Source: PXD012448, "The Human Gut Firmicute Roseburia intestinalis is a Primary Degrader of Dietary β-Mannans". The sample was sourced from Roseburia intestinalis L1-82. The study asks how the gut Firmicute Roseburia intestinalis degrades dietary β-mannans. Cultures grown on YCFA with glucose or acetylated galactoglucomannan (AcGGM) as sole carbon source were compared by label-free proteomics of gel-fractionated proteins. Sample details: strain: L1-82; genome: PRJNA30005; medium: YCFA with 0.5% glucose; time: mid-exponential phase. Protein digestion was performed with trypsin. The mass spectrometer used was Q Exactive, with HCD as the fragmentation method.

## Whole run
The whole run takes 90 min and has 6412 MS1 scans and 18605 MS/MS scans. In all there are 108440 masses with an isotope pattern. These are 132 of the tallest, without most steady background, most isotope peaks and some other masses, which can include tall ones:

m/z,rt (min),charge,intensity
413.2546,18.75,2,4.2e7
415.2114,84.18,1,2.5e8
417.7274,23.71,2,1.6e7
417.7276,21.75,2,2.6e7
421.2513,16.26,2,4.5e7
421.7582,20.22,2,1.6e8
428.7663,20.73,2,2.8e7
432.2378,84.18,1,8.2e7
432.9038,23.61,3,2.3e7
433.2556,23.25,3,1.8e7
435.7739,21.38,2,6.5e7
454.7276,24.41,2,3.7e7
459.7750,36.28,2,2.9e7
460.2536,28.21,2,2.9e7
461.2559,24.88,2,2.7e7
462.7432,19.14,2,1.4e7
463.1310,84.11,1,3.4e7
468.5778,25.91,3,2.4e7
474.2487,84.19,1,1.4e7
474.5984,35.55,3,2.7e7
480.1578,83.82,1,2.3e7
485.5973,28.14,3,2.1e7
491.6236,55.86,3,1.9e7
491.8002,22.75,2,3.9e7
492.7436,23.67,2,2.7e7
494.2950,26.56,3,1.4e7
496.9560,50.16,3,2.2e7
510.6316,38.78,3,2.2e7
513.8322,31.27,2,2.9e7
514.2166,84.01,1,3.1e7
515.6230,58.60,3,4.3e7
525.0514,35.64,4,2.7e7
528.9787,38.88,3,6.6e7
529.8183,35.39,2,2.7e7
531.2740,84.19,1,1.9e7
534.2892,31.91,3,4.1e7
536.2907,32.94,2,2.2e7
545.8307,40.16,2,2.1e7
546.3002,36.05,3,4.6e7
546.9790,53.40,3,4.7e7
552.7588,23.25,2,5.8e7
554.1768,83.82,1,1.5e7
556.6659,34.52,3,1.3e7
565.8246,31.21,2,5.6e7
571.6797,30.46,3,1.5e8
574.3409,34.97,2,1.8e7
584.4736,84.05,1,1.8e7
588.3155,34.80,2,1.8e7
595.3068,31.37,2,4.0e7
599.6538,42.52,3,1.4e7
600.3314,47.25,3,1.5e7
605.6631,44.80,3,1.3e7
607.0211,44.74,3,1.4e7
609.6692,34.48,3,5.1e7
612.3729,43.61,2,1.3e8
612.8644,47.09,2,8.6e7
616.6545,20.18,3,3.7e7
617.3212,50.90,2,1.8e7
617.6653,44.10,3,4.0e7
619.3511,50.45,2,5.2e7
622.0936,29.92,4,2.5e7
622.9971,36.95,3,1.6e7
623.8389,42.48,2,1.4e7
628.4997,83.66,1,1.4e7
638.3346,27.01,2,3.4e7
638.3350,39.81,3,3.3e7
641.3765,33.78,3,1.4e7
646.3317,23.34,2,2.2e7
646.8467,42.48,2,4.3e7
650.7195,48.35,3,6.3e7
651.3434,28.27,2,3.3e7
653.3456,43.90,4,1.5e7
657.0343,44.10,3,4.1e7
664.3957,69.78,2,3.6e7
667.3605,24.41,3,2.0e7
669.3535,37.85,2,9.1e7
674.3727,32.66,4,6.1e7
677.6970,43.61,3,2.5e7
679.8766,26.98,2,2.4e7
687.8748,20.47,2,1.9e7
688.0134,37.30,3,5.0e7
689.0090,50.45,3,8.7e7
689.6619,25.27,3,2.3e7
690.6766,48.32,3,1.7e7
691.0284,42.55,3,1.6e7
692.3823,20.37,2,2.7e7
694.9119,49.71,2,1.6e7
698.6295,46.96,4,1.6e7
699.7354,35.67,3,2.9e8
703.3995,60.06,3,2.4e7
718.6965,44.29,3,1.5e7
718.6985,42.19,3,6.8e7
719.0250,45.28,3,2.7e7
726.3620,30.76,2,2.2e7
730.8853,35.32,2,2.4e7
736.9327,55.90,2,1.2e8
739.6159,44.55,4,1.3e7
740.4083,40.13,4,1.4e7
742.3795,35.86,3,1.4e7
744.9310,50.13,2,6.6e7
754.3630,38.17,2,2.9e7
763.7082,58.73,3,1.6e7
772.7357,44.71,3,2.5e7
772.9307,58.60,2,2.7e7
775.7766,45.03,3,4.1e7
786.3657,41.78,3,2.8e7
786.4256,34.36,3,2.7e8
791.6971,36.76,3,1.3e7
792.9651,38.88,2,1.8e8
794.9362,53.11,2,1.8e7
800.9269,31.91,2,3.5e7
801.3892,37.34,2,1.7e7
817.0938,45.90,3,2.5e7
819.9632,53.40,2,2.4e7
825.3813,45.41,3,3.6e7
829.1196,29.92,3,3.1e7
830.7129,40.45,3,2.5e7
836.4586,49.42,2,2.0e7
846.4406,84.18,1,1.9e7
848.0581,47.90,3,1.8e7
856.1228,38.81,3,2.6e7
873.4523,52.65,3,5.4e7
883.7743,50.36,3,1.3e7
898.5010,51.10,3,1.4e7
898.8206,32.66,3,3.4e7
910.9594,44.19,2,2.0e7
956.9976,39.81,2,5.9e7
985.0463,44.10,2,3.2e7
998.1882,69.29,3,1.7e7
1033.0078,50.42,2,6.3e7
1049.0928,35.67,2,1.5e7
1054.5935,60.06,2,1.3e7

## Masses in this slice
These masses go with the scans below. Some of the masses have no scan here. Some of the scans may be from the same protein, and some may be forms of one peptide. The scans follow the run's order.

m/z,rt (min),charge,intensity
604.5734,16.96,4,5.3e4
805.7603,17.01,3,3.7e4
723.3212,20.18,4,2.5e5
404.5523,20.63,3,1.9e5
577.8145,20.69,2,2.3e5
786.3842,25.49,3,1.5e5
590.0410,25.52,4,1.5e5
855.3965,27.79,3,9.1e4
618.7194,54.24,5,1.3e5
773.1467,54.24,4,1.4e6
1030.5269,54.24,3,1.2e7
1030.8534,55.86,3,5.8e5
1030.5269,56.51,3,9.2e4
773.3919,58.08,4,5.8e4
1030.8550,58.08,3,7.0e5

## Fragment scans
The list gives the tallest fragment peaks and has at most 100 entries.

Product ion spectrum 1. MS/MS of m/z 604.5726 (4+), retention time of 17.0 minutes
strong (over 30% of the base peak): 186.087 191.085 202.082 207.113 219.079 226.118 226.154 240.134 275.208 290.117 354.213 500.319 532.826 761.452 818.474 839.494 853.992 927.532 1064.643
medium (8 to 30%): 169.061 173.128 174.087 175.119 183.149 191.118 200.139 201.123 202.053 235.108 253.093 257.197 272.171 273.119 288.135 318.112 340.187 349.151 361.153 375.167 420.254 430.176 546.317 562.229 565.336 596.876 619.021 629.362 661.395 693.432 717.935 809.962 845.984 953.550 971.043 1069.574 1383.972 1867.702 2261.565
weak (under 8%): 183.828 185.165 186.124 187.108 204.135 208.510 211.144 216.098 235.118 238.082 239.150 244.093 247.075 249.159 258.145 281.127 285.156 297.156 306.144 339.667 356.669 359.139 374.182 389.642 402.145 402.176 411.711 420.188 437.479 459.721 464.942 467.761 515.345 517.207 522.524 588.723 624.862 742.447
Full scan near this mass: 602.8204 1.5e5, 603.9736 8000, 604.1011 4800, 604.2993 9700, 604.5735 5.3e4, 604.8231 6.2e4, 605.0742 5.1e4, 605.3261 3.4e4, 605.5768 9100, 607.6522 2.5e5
Explained peaks: 275.21 y2 +KK, 500.32 y4 +PQ, 629.36 y5 +E, 742.45 y6 +L, 839.49 y7 +P, 420.25 y7^2, 1064.64 y9 +PK, 532.83 y9^2, 596.88 y10^2 +K, 661.40 y11^2 +E, 717.94 y12^2 +I, 761.45 y13^2 +S, 818.47 y14^2 +N, 853.99 y15^2 +A, 927.53 y16^2 +F, 971.04 y17^2 +S, 290.12 b3 +AAM(+15.99), 361.15 b4 +A, 562.23 b6 +NS, 257.20 y2-18, 809.96 y14-17^2, 226.12 b3-64, 297.16 b4-64, 173.13 internal SI-28, 174.09 internal NS-28, 183.15 internal PL-28, 186.09 internal AN, 191.09 internal AM(+15.99)-28, 201.12 internal SI, 202.08 internal NS, 207.11 internal SF-28, 211.14 internal PL, 219.08 internal AM(+15.99), 226.15 internal KP, 235.11 internal SF, 240.13 internal EK-18, 258.15 internal EK, 273.12 internal ANS, 288.14 internal SFA-18, 306.14 internal SFA, 340.19 internal PLE, 349.15 internal NSF, 354.21 internal PQK, 420.19 internal ANSF, 565.34 internal PKPLE
Proposed sequence: AAM(+15.99)ANSFANSIEKPKPLEPQKK (confidence 98%)
Source protein: Putative flagellar operon protein TIGR03826 (ROSINTL182_06588, C7G9K9)

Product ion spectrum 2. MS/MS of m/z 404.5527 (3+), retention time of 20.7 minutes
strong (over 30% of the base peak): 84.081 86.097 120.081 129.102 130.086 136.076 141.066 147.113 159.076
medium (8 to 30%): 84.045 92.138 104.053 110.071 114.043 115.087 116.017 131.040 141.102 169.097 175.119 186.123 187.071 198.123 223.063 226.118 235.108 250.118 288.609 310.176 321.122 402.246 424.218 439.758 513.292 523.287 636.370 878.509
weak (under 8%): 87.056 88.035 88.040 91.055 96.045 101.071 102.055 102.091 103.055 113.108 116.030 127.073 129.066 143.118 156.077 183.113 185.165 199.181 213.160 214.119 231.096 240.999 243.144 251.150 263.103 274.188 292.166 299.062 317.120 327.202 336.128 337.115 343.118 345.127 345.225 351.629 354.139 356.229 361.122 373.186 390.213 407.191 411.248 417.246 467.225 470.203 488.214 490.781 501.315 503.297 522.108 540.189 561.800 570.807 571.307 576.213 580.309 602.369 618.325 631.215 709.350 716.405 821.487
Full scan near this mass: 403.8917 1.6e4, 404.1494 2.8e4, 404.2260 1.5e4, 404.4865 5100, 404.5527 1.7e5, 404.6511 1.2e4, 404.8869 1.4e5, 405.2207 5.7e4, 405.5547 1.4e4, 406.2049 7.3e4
Explained peaks: 147.11 y1 +K, 310.18 y2 +Y, 424.22 y3 +N, 523.29 y4 +V, 636.37 y5 +I, 821.49 y6 +K(+57.02), 411.25 y6^2, 878.51 y7 +G, 439.76 y7^2, 513.29 y8^2 +F, 570.81 y9^2 +D, 187.07 b2 +AD, 129.10 y1-18, 130.09 y1-17, 292.17 y2-18, 407.19 y3-17, 561.80 y9-18^2, 159.08 a2, 185.17 internal IV-28, 186.12 internal VN-28, 213.16 internal IV, 214.12 internal VN, 235.11 internal DF-28, 243.14 internal GK(+57.02), 263.10 internal DF, 327.20 internal IVN, 356.23 internal GK(+57.02)I, 390.21 internal FGK(+57.02), 503.30 internal FGK(+57.02)I, 84.08 Imm-K-17, 86.10 Imm-L/I, 87.06 Imm-N, 88.04 Imm-D, 120.08 Imm-F, 136.08 Imm-Y, 571.31 y9^2 13C
Proposed sequence: ADFGK(+57.02)IVNYK (confidence 90%)
Source protein: Triosephosphate isomerase (tpiA, C7GDN1)

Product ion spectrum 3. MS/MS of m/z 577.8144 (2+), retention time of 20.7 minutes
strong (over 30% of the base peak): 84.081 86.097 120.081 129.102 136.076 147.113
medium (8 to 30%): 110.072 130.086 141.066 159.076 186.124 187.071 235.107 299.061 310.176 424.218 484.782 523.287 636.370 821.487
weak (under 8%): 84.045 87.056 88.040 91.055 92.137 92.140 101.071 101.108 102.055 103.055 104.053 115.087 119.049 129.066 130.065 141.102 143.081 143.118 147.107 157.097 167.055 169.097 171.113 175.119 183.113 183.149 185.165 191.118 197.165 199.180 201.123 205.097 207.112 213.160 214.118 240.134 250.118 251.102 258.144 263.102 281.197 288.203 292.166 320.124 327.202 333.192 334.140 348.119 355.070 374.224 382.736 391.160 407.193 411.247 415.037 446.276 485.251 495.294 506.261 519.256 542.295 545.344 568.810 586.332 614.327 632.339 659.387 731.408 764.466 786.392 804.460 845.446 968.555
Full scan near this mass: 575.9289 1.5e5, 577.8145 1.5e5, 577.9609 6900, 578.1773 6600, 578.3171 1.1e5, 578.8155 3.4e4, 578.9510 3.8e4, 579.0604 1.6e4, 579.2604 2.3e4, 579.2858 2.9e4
Compared with scan 2, the neutral mass is about 57.02 Da lighter. Recurring here: that scan's b2, y1, y2, y3, y4 and y5. Moved by the same mass, divided by the ion's charge: scan 2's y6 to 764.47, y6^2 to 382.74, y7 to 821.49, y7^2 to 411.25, y8^2 to 484.78.
Explained peaks: 147.11 y1 +K, 310.18 y2 +Y, 424.22 y3 +N, 523.29 y4 +V, 636.37 y5 +I, 764.47 y6 +K, 382.74 y6^2, 821.49 y7 +G, 411.25 y7^2, 968.56 y8 +F, 484.78 y8^2, 542.30 y9^2 +D, 187.07 b2 +AD, 334.14 b3 +F, 391.16 b4 +G, 519.26 b5 +K, 632.34 b6 +I, 731.41 b7 +V, 845.45 b8 +N, 129.10 y1-18, 130.09 y1-17, 292.17 y2-18, 407.19 y3-17, 506.26 y4-17, 374.22 y6-17^2, 804.46 y7-17, 614.33 b6-18, 159.08 a2, 568.81 p-18^2, 185.17 internal IV-28, 186.12 internal GK, 205.10 internal FG, 213.16 internal IV, 214.12 internal VN, 235.11 internal DF-28, 263.10 internal DF, 320.12 internal DFG, 327.20 internal IVN, 333.19 internal FGK, 446.28 internal FGKI, 84.08 Imm-K-17, 86.10 Imm-L/I, 87.06 Imm-N, 88.04 Imm-D, 101.11 Imm-K, 120.08 Imm-F, 136.08 Imm-Y
Proposed sequence: ADFGKIVNYK (confidence 99%)
Source protein: Triosephosphate isomerase (tpiA, C7GDN1)

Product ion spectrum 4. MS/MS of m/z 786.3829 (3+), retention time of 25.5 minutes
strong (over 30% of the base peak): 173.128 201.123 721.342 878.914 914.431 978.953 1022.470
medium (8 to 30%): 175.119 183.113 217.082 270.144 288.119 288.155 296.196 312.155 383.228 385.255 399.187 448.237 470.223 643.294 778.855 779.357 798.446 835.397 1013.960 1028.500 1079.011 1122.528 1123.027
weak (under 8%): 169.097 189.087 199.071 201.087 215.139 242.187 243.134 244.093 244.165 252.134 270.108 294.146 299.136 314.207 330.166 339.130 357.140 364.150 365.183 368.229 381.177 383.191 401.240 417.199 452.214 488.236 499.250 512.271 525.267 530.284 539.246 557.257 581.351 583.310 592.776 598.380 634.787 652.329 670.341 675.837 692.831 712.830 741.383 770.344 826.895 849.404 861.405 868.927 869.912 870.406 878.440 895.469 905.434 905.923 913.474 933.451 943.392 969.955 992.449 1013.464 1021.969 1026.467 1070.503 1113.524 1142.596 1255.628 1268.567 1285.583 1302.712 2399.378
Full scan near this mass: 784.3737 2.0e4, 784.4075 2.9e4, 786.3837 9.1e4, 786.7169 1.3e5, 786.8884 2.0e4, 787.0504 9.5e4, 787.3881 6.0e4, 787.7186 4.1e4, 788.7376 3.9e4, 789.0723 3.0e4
Explained peaks: 175.12 y1 +R, 385.26 y3 +PI, 598.38 y5 +GR, 895.47 y7 +HC(+57.02), 448.24 y7^2, 592.78 y9^2 +C(+57.02)E, 1285.58 y10 +T, 643.29 y10^2, 692.83 y11^2 +V, 721.34 y12^2 +G, 778.86 y13^2 +D, 835.40 y14^2 +L, 878.91 y15^2 +S, 914.43 y16^2 +A, 978.95 y17^2 +E, 1022.47 y18^2 +S, 1079.01 y19^2 +L, 1122.53 y20^2 +S, 201.12 b2 +LS, 314.21 b3 +L, 401.24 b4 +S, 530.28 b5 +E, 368.23 y3-17, 581.35 y5-17, 741.38 y6-17, 878.44 y7-17, 1268.57 y10-17, 634.79 y10-17^2, 712.83 y12-17^2, 770.34 y13-17^2, 869.91 y15-18^2, 870.41 y15-17^2, 905.43 y16-18^2, 905.92 y16-17^2, 969.96 y17-18^2, 1013.46 y18-18^2, 1013.96 y18-17^2, 1070.50 y19-17^2, 1113.52 y20-18^2, 183.11 b2-18, 296.20 b3-18, 383.23 b4-18, 512.27 b5-18, 583.31 b6-18, 670.34 b7-18, 1026.47 b19-18^2, 173.13 a2, 189.09 internal SE-28, 199.07 internal SE-18, 201.09 internal EA, 217.08 internal SE, 270.11 internal SEA-18, 270.14 internal SLS-18, 288.12 internal SEA, 288.16 internal SLS, 312.16 internal LSE-18, 330.17 internal LSE, 417.20 internal SLSE, 779.36 y13^2 13C, 1123.03 y20^2 13C
Proposed sequence: LSLSEASLDGVTC(+57.02)EHC(+57.02)GRPIR (confidence 99%)
Source protein: Putative flagellar operon protein TIGR03826 (ROSINTL182_06588, C7G9K9)

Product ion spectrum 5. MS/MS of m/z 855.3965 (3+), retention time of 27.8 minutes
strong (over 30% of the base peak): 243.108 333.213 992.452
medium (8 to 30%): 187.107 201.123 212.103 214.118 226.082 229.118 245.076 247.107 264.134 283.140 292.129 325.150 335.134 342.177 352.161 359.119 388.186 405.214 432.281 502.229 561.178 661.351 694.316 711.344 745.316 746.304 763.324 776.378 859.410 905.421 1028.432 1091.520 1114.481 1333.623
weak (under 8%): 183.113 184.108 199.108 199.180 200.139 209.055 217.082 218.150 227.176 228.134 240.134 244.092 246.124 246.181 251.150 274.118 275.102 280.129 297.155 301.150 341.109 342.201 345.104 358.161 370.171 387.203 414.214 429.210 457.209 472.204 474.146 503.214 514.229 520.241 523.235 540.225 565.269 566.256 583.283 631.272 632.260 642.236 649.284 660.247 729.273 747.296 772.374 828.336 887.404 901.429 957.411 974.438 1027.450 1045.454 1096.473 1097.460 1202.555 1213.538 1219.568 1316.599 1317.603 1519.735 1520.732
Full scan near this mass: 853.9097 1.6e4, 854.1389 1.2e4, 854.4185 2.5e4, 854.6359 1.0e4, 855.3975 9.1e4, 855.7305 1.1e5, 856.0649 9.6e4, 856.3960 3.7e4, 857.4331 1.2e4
Explained peaks: 246.18 y2 +VK, 333.21 y3 +S, 432.28 y4 +V, 661.35 y6 +ND, 776.38 y7 +D, 905.42 y8 +E, 992.45 y9 +S, 1091.52 y10 +V, 1219.57 y11 +Q, 1333.62 y12 +N, 1519.74 y14 +SV, 901.43 y17^2 +PNA, 292.13 b2 +QY, 405.21 b3 +L, 520.24 b4 +D, 649.28 b5 +E, 763.32 b6 +N, 1045.45 b9 +PNA, 887.40 y8-18, 1202.56 y11-17, 1316.60 y12-17, 274.12 b2-18, 275.10 b2-17, 387.20 b3-18, 388.19 b3-17, 502.23 b4-18, 503.21 b4-17, 631.27 b5-18, 632.26 b5-17, 745.32 b6-18, 746.30 b6-17, 1027.45 b9-18, 1028.43 b9-17, 1114.48 b10-18, 1213.54 b11-18, 264.13 a2, 184.11 internal NP-28, 187.11 internal SV, 200.14 internal QV-28, 201.12 internal LD-28, 212.10 internal NP, 214.12 internal VN, 217.08 internal SE, 226.08 internal EN-18, 228.13 internal QV, 229.12 internal LD, 243.11 internal NQ, 244.09 internal EN, 245.08 internal DE, 283.14 internal PNA, 301.15 internal SVN, 341.11 internal DEN-18, 342.18 internal VNQ, 345.10 internal DND, 358.16 internal LDE, 359.12 internal DEN, 370.17 internal PNAS, 429.21 internal SVNQ, 472.20 internal LDEN, 474.15 internal EDND, 583.28 internal PNASVN, 1317.60 y12-17 13C, 1520.73 y14 13C
Proposed sequence: QYLDENPNASVNQVSEDNDVSVK (confidence 99%)
Source protein: Putative flagellar operon protein TIGR03826 (ROSINTL182_06588, C7G9K9)

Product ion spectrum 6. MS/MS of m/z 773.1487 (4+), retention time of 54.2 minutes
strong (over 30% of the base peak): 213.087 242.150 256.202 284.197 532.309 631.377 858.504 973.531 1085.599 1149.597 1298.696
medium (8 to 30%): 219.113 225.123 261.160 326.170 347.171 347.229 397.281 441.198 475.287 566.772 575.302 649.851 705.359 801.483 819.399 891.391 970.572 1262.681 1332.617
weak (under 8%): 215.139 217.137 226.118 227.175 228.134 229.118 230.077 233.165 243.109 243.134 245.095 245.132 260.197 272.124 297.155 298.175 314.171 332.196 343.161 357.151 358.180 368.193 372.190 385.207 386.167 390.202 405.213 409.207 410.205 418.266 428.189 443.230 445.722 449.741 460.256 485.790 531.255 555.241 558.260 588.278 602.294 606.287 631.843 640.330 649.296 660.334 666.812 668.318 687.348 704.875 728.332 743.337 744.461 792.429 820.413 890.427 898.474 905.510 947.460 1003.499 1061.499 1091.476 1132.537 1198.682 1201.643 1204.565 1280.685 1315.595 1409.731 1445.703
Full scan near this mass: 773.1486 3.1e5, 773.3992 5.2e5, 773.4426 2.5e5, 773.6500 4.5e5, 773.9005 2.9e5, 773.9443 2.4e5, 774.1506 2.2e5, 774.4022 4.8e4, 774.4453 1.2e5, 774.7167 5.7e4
Explained peaks: 260.20 y2 +LK, 347.23 y3 +S, 418.27 y4 +A, 475.29 y5 +G, 532.31 y6 +G, 631.38 y7 +V, 744.46 y8 +L, 801.48 y9 +G, 858.50 y10 +G, 973.53 y11 +D, 1201.64 y13 +DI, 1298.70 y14 +P, 649.85 y14^2, 242.15 b2 +IQ, 405.21 b3 +Y, 606.29 b6 +GGS, 705.36 b7 +V, 819.40 b8 +N, 947.46 b10 +AG, 1061.50 b11 +N, 1132.54 b12 +A, 1332.62 b14 +AE, 1445.70 b15 +L, 1280.69 y14-18, 1409.73 y15-17, 704.88 y15-18^2, 225.12 b2-17, 588.28 b6-18, 687.35 b7-18, 1315.60 b14-17, 228.13 internal GGL, 230.08 internal DGG, 243.11 internal NAG, 272.12 internal AAE, 297.16 internal AQP, 314.17 internal AEL, 326.17 internal PDI, 332.20 internal LFA, 343.16 internal IDGG, 347.17 internal FAQ, 357.15 internal NAGN, 372.19 internal SVNA, 385.21 internal AAEL, 386.17 internal NAAE, 390.20 internal ELF, 441.20 internal PDID, 460.26 internal LFAQ, 555.24 internal PDIDGG
Proposed sequence: IQYGGSVNAGNAAELFAQPDIDGGLVGGASLK (confidence 99%)
Source protein: Triosephosphate isomerase (tpiA, C7GDN1)

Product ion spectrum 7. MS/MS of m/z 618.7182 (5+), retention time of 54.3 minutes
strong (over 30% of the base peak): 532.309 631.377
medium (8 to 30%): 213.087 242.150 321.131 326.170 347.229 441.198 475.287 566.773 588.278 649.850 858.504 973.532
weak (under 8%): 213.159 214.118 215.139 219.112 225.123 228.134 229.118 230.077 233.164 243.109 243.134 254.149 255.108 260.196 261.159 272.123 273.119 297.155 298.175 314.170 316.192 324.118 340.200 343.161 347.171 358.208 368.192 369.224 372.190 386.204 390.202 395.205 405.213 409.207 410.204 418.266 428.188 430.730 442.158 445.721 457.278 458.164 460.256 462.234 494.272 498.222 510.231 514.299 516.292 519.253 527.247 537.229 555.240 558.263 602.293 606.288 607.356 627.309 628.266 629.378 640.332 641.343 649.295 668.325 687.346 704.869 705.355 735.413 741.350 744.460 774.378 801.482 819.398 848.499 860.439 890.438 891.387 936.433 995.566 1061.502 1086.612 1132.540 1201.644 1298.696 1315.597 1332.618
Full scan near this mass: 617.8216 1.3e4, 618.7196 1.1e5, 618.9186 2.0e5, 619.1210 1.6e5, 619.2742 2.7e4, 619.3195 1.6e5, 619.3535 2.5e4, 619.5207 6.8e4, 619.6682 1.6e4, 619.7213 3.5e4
The same neutral mass as scan 6, at another charge and at about the same time. The peaks in common include scan 6's y7, y8, y9, y10, y11, y13, y14 and y14^2.
Explained peaks: 260.20 y2 +LK, 347.23 y3 +S, 418.27 y4 +A, 475.29 y5 +G, 532.31 y6 +G, 631.38 y7 +V, 316.19 y7^2, 744.46 y8 +L, 801.48 y9 +G, 858.50 y10 +G, 973.53 y11 +D, 1086.61 y12 +I, 1201.64 y13 +D, 1298.70 y14 +P, 649.85 y14^2, 242.15 b2 +IQ, 405.21 b3 +Y, 462.23 b4 +G, 519.25 b5 +G, 606.29 b6 +S, 705.36 b7 +V, 819.40 b8 +N, 890.44 b9 +A, 1061.50 b11 +GN, 1132.54 b12 +A, 1332.62 b14 +AE, 457.28 y5-18, 514.30 y6-18, 641.34 y14-17^2, 704.87 y15-18^2, 225.12 b2-17, 588.28 b6-18, 687.35 b7-18, 1315.60 b14-17, 213.09 internal PD, 213.16 internal LV, 214.12 internal VN, 215.14 internal EL-28, 219.11 internal FA, 228.13 internal GGL, 229.12 internal DI, 230.08 internal DGG, 233.16 internal LF-28, 243.11 internal NAG, 243.13 internal EL, 261.16 internal LF, 272.12 internal AAE, 273.12 internal GGAS, 297.16 internal AQP, 314.17 internal AEL, 326.17 internal PDI, 343.16 internal IDGG, 347.17 internal FAQ, 372.19 internal SVNA, 390.20 internal ELF, 441.20 internal PDID, 460.26 internal LFAQ, 498.22 internal PDIDG, 555.24 internal PDIDGG
Proposed sequence: IQYGGSVNAGNAAELFAQPDIDGGLVGGASLK (confidence 99%)
Source protein: Triosephosphate isomerase (tpiA, C7GDN1)

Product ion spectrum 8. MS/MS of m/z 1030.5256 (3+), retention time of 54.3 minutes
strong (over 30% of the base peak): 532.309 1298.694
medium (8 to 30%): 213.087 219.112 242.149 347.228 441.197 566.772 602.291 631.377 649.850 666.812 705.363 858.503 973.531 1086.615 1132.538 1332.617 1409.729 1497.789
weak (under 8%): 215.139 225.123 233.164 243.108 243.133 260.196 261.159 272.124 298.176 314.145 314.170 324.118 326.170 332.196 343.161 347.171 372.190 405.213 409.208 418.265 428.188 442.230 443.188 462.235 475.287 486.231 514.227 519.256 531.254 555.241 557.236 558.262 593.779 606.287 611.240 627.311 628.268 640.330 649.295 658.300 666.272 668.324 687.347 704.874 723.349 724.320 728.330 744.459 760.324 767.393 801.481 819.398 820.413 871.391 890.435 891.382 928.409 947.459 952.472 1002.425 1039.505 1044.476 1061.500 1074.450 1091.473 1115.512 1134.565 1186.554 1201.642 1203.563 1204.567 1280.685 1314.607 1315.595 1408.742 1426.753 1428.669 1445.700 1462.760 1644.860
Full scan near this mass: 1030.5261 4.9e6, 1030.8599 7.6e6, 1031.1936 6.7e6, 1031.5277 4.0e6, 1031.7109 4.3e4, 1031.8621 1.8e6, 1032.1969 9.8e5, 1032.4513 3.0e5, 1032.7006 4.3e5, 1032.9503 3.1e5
Same neutral mass as scan 7, at another charge and at about the same time. Shared peaks include that scan's y8, y9, y10, y11, y12, y13, y14 and y14^2.
Explained peaks: 260.20 y2 +LK, 347.23 y3 +S, 418.27 y4 +A, 475.29 y5 +G, 532.31 y6 +G, 631.38 y7 +V, 744.46 y8 +L, 801.48 y9 +G, 858.50 y10 +G, 973.53 y11 +D, 1086.62 y12 +I, 1201.64 y13 +D, 1298.69 y14 +P, 649.85 y14^2, 1426.75 y15 +Q, 1497.79 y16 +A, 1644.86 y17 +F, 242.15 b2 +IQ, 405.21 b3 +Y, 462.24 b4 +G, 519.26 b5 +G, 606.29 b6 +S, 819.40 b8 +VN, 890.44 b9 +A, 947.46 b10 +G, 1061.50 b11 +N, 1132.54 b12 +A, 1203.56 b13 +A, 1332.62 b14 +E, 1445.70 b15 +L, 1280.69 y14-18, 1408.74 y15-18, 1409.73 y15-17, 704.87 y15-18^2, 225.12 b2-17, 687.35 b7-18, 1044.48 b11-17, 1115.51 b12-17, 1186.55 b13-17, 1314.61 b14-18, 1315.60 b14-17, 1428.67 b15-17, 213.09 internal PD, 215.14 internal EL-28, 219.11 internal FA, 233.16 internal LF-28, 243.11 internal NAG, 243.13 internal EL, 261.16 internal LF, 272.12 internal AAE, 314.15 internal AGNA, 314.17 internal AEL, 326.17 internal PDI, 332.20 internal LFA, 343.16 internal IDGG, 347.17 internal FAQ, 372.19 internal SVNA, 441.20 internal PDID, 555.24 internal PDIDGG, 1204.57 b13 13C
Proposed sequence: IQYGGSVNAGNAAELFAQPDIDGGLVGGASLK (confidence 99%)
Source protein: Triosephosphate isomerase (tpiA, C7GDN1)

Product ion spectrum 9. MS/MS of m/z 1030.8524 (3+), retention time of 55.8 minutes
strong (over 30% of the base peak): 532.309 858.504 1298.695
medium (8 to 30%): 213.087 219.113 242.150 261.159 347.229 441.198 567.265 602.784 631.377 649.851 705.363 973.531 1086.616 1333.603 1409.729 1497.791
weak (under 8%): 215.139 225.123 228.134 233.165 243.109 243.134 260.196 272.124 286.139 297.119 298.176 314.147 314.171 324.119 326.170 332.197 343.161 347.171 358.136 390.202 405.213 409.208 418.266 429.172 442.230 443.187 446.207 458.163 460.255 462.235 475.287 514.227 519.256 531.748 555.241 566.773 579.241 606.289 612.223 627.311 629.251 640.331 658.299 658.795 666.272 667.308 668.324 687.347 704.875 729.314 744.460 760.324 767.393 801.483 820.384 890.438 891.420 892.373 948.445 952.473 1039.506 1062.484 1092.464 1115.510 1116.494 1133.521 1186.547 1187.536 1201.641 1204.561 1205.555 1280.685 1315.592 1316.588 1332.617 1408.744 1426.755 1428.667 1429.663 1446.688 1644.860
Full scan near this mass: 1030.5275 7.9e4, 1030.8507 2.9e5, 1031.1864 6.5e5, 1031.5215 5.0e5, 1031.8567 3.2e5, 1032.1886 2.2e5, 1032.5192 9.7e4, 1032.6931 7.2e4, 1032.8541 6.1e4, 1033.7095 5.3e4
Relative to scan 6, the neutral mass is about 0.97 Da heavier. Recurring here: that scan's y7, y8, y9, y10, y11, y13, y14 and y14^2. Shifted by that mass: scan 6's b8 to 820.38, b10 to 948.45, b11 to 1062.48, b12 to 1133.52, b14 to 1333.60.
Explained peaks: 260.20 y2 +LK, 347.23 y3 +S, 418.27 y4 +A, 475.29 y5 +G, 532.31 y6 +G, 631.38 y7 +V, 744.46 y8 +L, 801.48 y9 +G, 858.50 y10 +G, 973.53 y11 +D, 1086.62 y12 +I, 1201.64 y13 +D, 1298.70 y14 +P, 649.85 y14^2, 1426.76 y15 +Q, 1497.79 y16 +A, 1644.86 y17 +F, 242.15 b2 +IQ, 405.21 b3 +Y, 462.24 b4 +G, 519.26 b5 +G, 606.29 b6 +S, 705.36 b7 +V, 820.38 b8 +N(+0.98), 891.42 b9 +A, 948.45 b10 +G, 1062.48 b11 +N, 1133.52 b12 +A, 1204.56 b13 +A, 1333.60 b14 +E, 1446.69 b15 +L, 1280.69 y14-18, 1408.74 y15-18, 1409.73 y15-17, 704.88 y15-18^2, 225.12 b2-17, 687.35 b7-18, 1115.51 b12-18, 1116.49 b12-17, 1186.55 b13-18, 1187.54 b13-17, 1315.59 b14-18, 1428.67 b15-18, 1429.66 b15-17, 213.09 internal PD, 215.14 internal EL-28, 219.11 internal FA, 228.13 internal GGL, 233.17 internal LF-28, 243.11 internal AGN, 243.13 internal EL, 261.16 internal LF, 272.12 internal AAE, 286.14 internal VN(+0.98)A, 314.15 internal AGNA, 314.17 internal AEL, 326.17 internal PDI, 332.20 internal LFA, 343.16 internal VN(+0.98)AG, 347.17 internal FAQ, 358.14 internal N(+0.98)AGN, 390.20 internal ELF, 441.20 internal PDID, 460.26 internal LFAQ, 555.24 internal PDIDGG, 1205.56 b13 13C, 1316.59 b14-18 13C
Proposed sequence: IQYGGSVN(+0.98)AGNAAELFAQPDIDGGLVGGASLK (confidence 99%)
Source protein: Triosephosphate isomerase (tpiA, C7GDN1)

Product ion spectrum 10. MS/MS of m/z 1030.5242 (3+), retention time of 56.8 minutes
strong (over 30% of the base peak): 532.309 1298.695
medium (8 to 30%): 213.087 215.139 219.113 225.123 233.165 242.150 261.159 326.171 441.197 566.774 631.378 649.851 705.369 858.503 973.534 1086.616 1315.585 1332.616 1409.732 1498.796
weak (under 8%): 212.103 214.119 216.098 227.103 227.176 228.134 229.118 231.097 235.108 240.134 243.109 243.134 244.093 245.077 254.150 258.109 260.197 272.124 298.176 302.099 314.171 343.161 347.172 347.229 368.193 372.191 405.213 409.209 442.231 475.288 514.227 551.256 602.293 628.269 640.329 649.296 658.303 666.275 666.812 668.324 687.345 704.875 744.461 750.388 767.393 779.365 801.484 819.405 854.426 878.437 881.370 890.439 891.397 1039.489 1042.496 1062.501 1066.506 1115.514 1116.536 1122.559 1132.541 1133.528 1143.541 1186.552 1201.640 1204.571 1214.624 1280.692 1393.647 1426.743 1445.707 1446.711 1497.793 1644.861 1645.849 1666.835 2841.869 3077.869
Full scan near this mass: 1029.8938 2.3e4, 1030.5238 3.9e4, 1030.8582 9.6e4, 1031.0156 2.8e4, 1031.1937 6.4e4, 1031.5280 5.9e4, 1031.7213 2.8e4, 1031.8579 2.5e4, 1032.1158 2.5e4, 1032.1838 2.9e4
Same neutral mass as scan 7, in a different charge state, but 3 min later. Shared peaks include that scan's y8, y9, y10, y11, y12, y13, y14 and y14^2.
Explained peaks: 260.20 y2 +LK, 347.23 y3 +S, 475.29 y5 +GA, 532.31 y6 +G, 631.38 y7 +V, 744.46 y8 +L, 801.48 y9 +G, 858.50 y10 +G, 973.53 y11 +D, 1086.62 y12 +I, 1201.64 y13 +D, 1298.70 y14 +P, 649.85 y14^2, 1426.74 y15 +Q, 1497.79 y16 +A, 1644.86 y17 +F, 242.15 b2 +IQ, 405.21 b3 +Y, 819.41 b8, 890.44 b9 +A, 1132.54 b12 +GNA, 1332.62 b14 +AE, 1445.71 b15 +L, 1280.69 y14-18, 1409.73 y15-17, 704.88 y15-18^2, 225.12 b2-17, 687.35 b7-18, 1115.51 b12-17, 1186.55 b13-17, 1315.59 b14-17, 213.09 internal PD, 214.12 internal VN, 215.14 internal EL-28, 216.10 internal GAS, 219.11 internal FA, 228.13 internal GGL, 229.12 internal DI, 233.17 internal LF-28, 243.11 internal NAG, 243.13 internal EL, 261.16 internal LF, 272.12 internal AAE, 314.17 internal AEL, 326.17 internal PDI, 343.16 internal IDGG, 347.17 internal FAQ, 372.19 internal SVNA, 441.20 internal PDID, 1446.71 b15 13C, 1498.80 y16 13C
Proposed sequence: IQYGGSVNAGNAAELFAQPDIDGGLVGGASLK (confidence 99%)
Source protein: Triosephosphate isomerase (tpiA, C7GDN1)

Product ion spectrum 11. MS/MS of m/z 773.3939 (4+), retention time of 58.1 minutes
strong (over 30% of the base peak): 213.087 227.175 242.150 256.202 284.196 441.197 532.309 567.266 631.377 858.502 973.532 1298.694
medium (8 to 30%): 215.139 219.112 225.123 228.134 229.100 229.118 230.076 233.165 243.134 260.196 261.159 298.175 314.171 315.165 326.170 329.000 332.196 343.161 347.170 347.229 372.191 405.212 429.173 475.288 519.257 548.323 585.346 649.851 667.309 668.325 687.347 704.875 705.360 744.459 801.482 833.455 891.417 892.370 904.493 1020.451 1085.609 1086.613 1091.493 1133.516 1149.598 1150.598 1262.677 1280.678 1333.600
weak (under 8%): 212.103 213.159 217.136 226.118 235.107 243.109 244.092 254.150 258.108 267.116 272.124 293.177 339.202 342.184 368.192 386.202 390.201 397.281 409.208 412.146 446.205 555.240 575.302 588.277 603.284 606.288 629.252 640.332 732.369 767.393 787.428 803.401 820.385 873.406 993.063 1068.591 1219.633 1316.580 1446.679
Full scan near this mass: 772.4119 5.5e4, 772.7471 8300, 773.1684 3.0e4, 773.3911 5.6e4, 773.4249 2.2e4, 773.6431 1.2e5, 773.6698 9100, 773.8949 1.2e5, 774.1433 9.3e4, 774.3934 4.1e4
Same neutral mass as scan 9, at another charge, but 2 min later. Shared peaks include scan 9's y7, y8, y9, y10, y11, y12, y14 and y14^2.
Explained peaks: 260.20 y2 +LK, 347.23 y3 +S, 475.29 y5 +GA, 532.31 y6 +G, 631.38 y7 +V, 744.46 y8 +L, 801.48 y9 +G, 858.50 y10 +G, 973.53 y11 +D, 1086.61 y12 +I, 1298.69 y14 +PD, 649.85 y14^2, 242.15 b2 +IQ, 405.21 b3 +Y, 519.26 b5 +GG, 606.29 b6 +S, 705.36 b7 +V, 820.39 b8 +N(+0.98), 891.42 b9 +A, 1133.52 b12 +GNA, 1333.60 b14 +AE, 1446.68 b15 +L, 1280.68 y14-18, 704.88 y15-18^2, 225.12 b2-17, 588.28 b6-18, 687.35 b7-18, 873.41 b9-18, 1316.58 b14-17, 213.09 internal PD, 213.16 internal LV, 215.14 internal EL-28, 219.11 internal FA, 226.12 internal QP, 228.13 internal GGL, 229.12 internal DI, 230.08 internal DGG, 233.17 internal LF-28, 243.11 internal AGN, 243.13 internal EL, 244.09 internal N(+0.98)AG, 261.16 internal LF, 272.12 internal AAE, 314.17 internal AEL, 326.17 internal PDI, 332.20 internal LFA, 343.16 internal VN(+0.98)AG, 347.17 internal FAQ, 372.19 internal ELF-18, 390.20 internal ELF, 441.20 internal PDID, 555.24 internal PDIDGG
Proposed sequence: IQYGGSVN(+0.98)AGNAAELFAQPDIDGGLVGGASLK (confidence 95%)
Source protein: Triosephosphate isomerase (tpiA, C7GDN1)

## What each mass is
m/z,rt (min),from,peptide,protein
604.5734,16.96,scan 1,AAM(+15.99)ANSFANSIEKPKPLEPQKK,Putative flagellar operon protein TIGR03826 (C7G9K9)
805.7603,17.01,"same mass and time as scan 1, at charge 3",AAM(+15.99)ANSFANSIEKPKPLEPQKK,Putative flagellar operon protein TIGR03826 (C7G9K9)
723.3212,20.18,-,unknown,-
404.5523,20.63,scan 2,ADFGK(+57.02)IVNYK,tpiA
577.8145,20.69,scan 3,ADFGKIVNYK,tpiA
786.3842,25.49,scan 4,LSLSEASLDGVTC(+57.02)EHC(+57.02)GRPIR,Putative flagellar operon protein TIGR03826 (C7G9K9)
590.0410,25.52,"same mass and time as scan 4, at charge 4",LSLSEASLDGVTC(+57.02)EHC(+57.02)GRPIR,Putative flagellar operon protein TIGR03826 (C7G9K9)
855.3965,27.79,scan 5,QYLDENPNASVNQVSEDNDVSVK,Putative flagellar operon protein TIGR03826 (C7G9K9)
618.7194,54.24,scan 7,IQYGGSVNAGNAAELFAQPDIDGGLVGGASLK,tpiA
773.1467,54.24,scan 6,IQYGGSVNAGNAAELFAQPDIDGGLVGGASLK,tpiA
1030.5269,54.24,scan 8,IQYGGSVNAGNAAELFAQPDIDGGLVGGASLK,tpiA
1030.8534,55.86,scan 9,IQYGGSVN(+0.98)AGNAAELFAQPDIDGGLVGGASLK,tpiA
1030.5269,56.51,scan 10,IQYGGSVNAGNAAELFAQPDIDGGLVGGASLK,tpiA
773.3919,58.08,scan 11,IQYGGSVN(+0.98)AGNAAELFAQPDIDGGLVGGASLK,tpiA
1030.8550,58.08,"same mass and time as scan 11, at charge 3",IQYGGSVN(+0.98)AGNAAELFAQPDIDGGLVGGASLK,tpiA

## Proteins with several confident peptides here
- Scans 1, 4 and 5: 3 peptides of Putative flagellar operon protein TIGR03826 (ROSINTL182_06588, C7G9K9). These scans cover residues 45-67, 78-98 and 108-129 of its 139 residues.
- Scans 2, 3, 6, 7, 8, 9, 10 and 11: 2 peptides of Triosephosphate isomerase (tpiA, C7GDN1). These scans cover residues 208-249 of its 249 residues.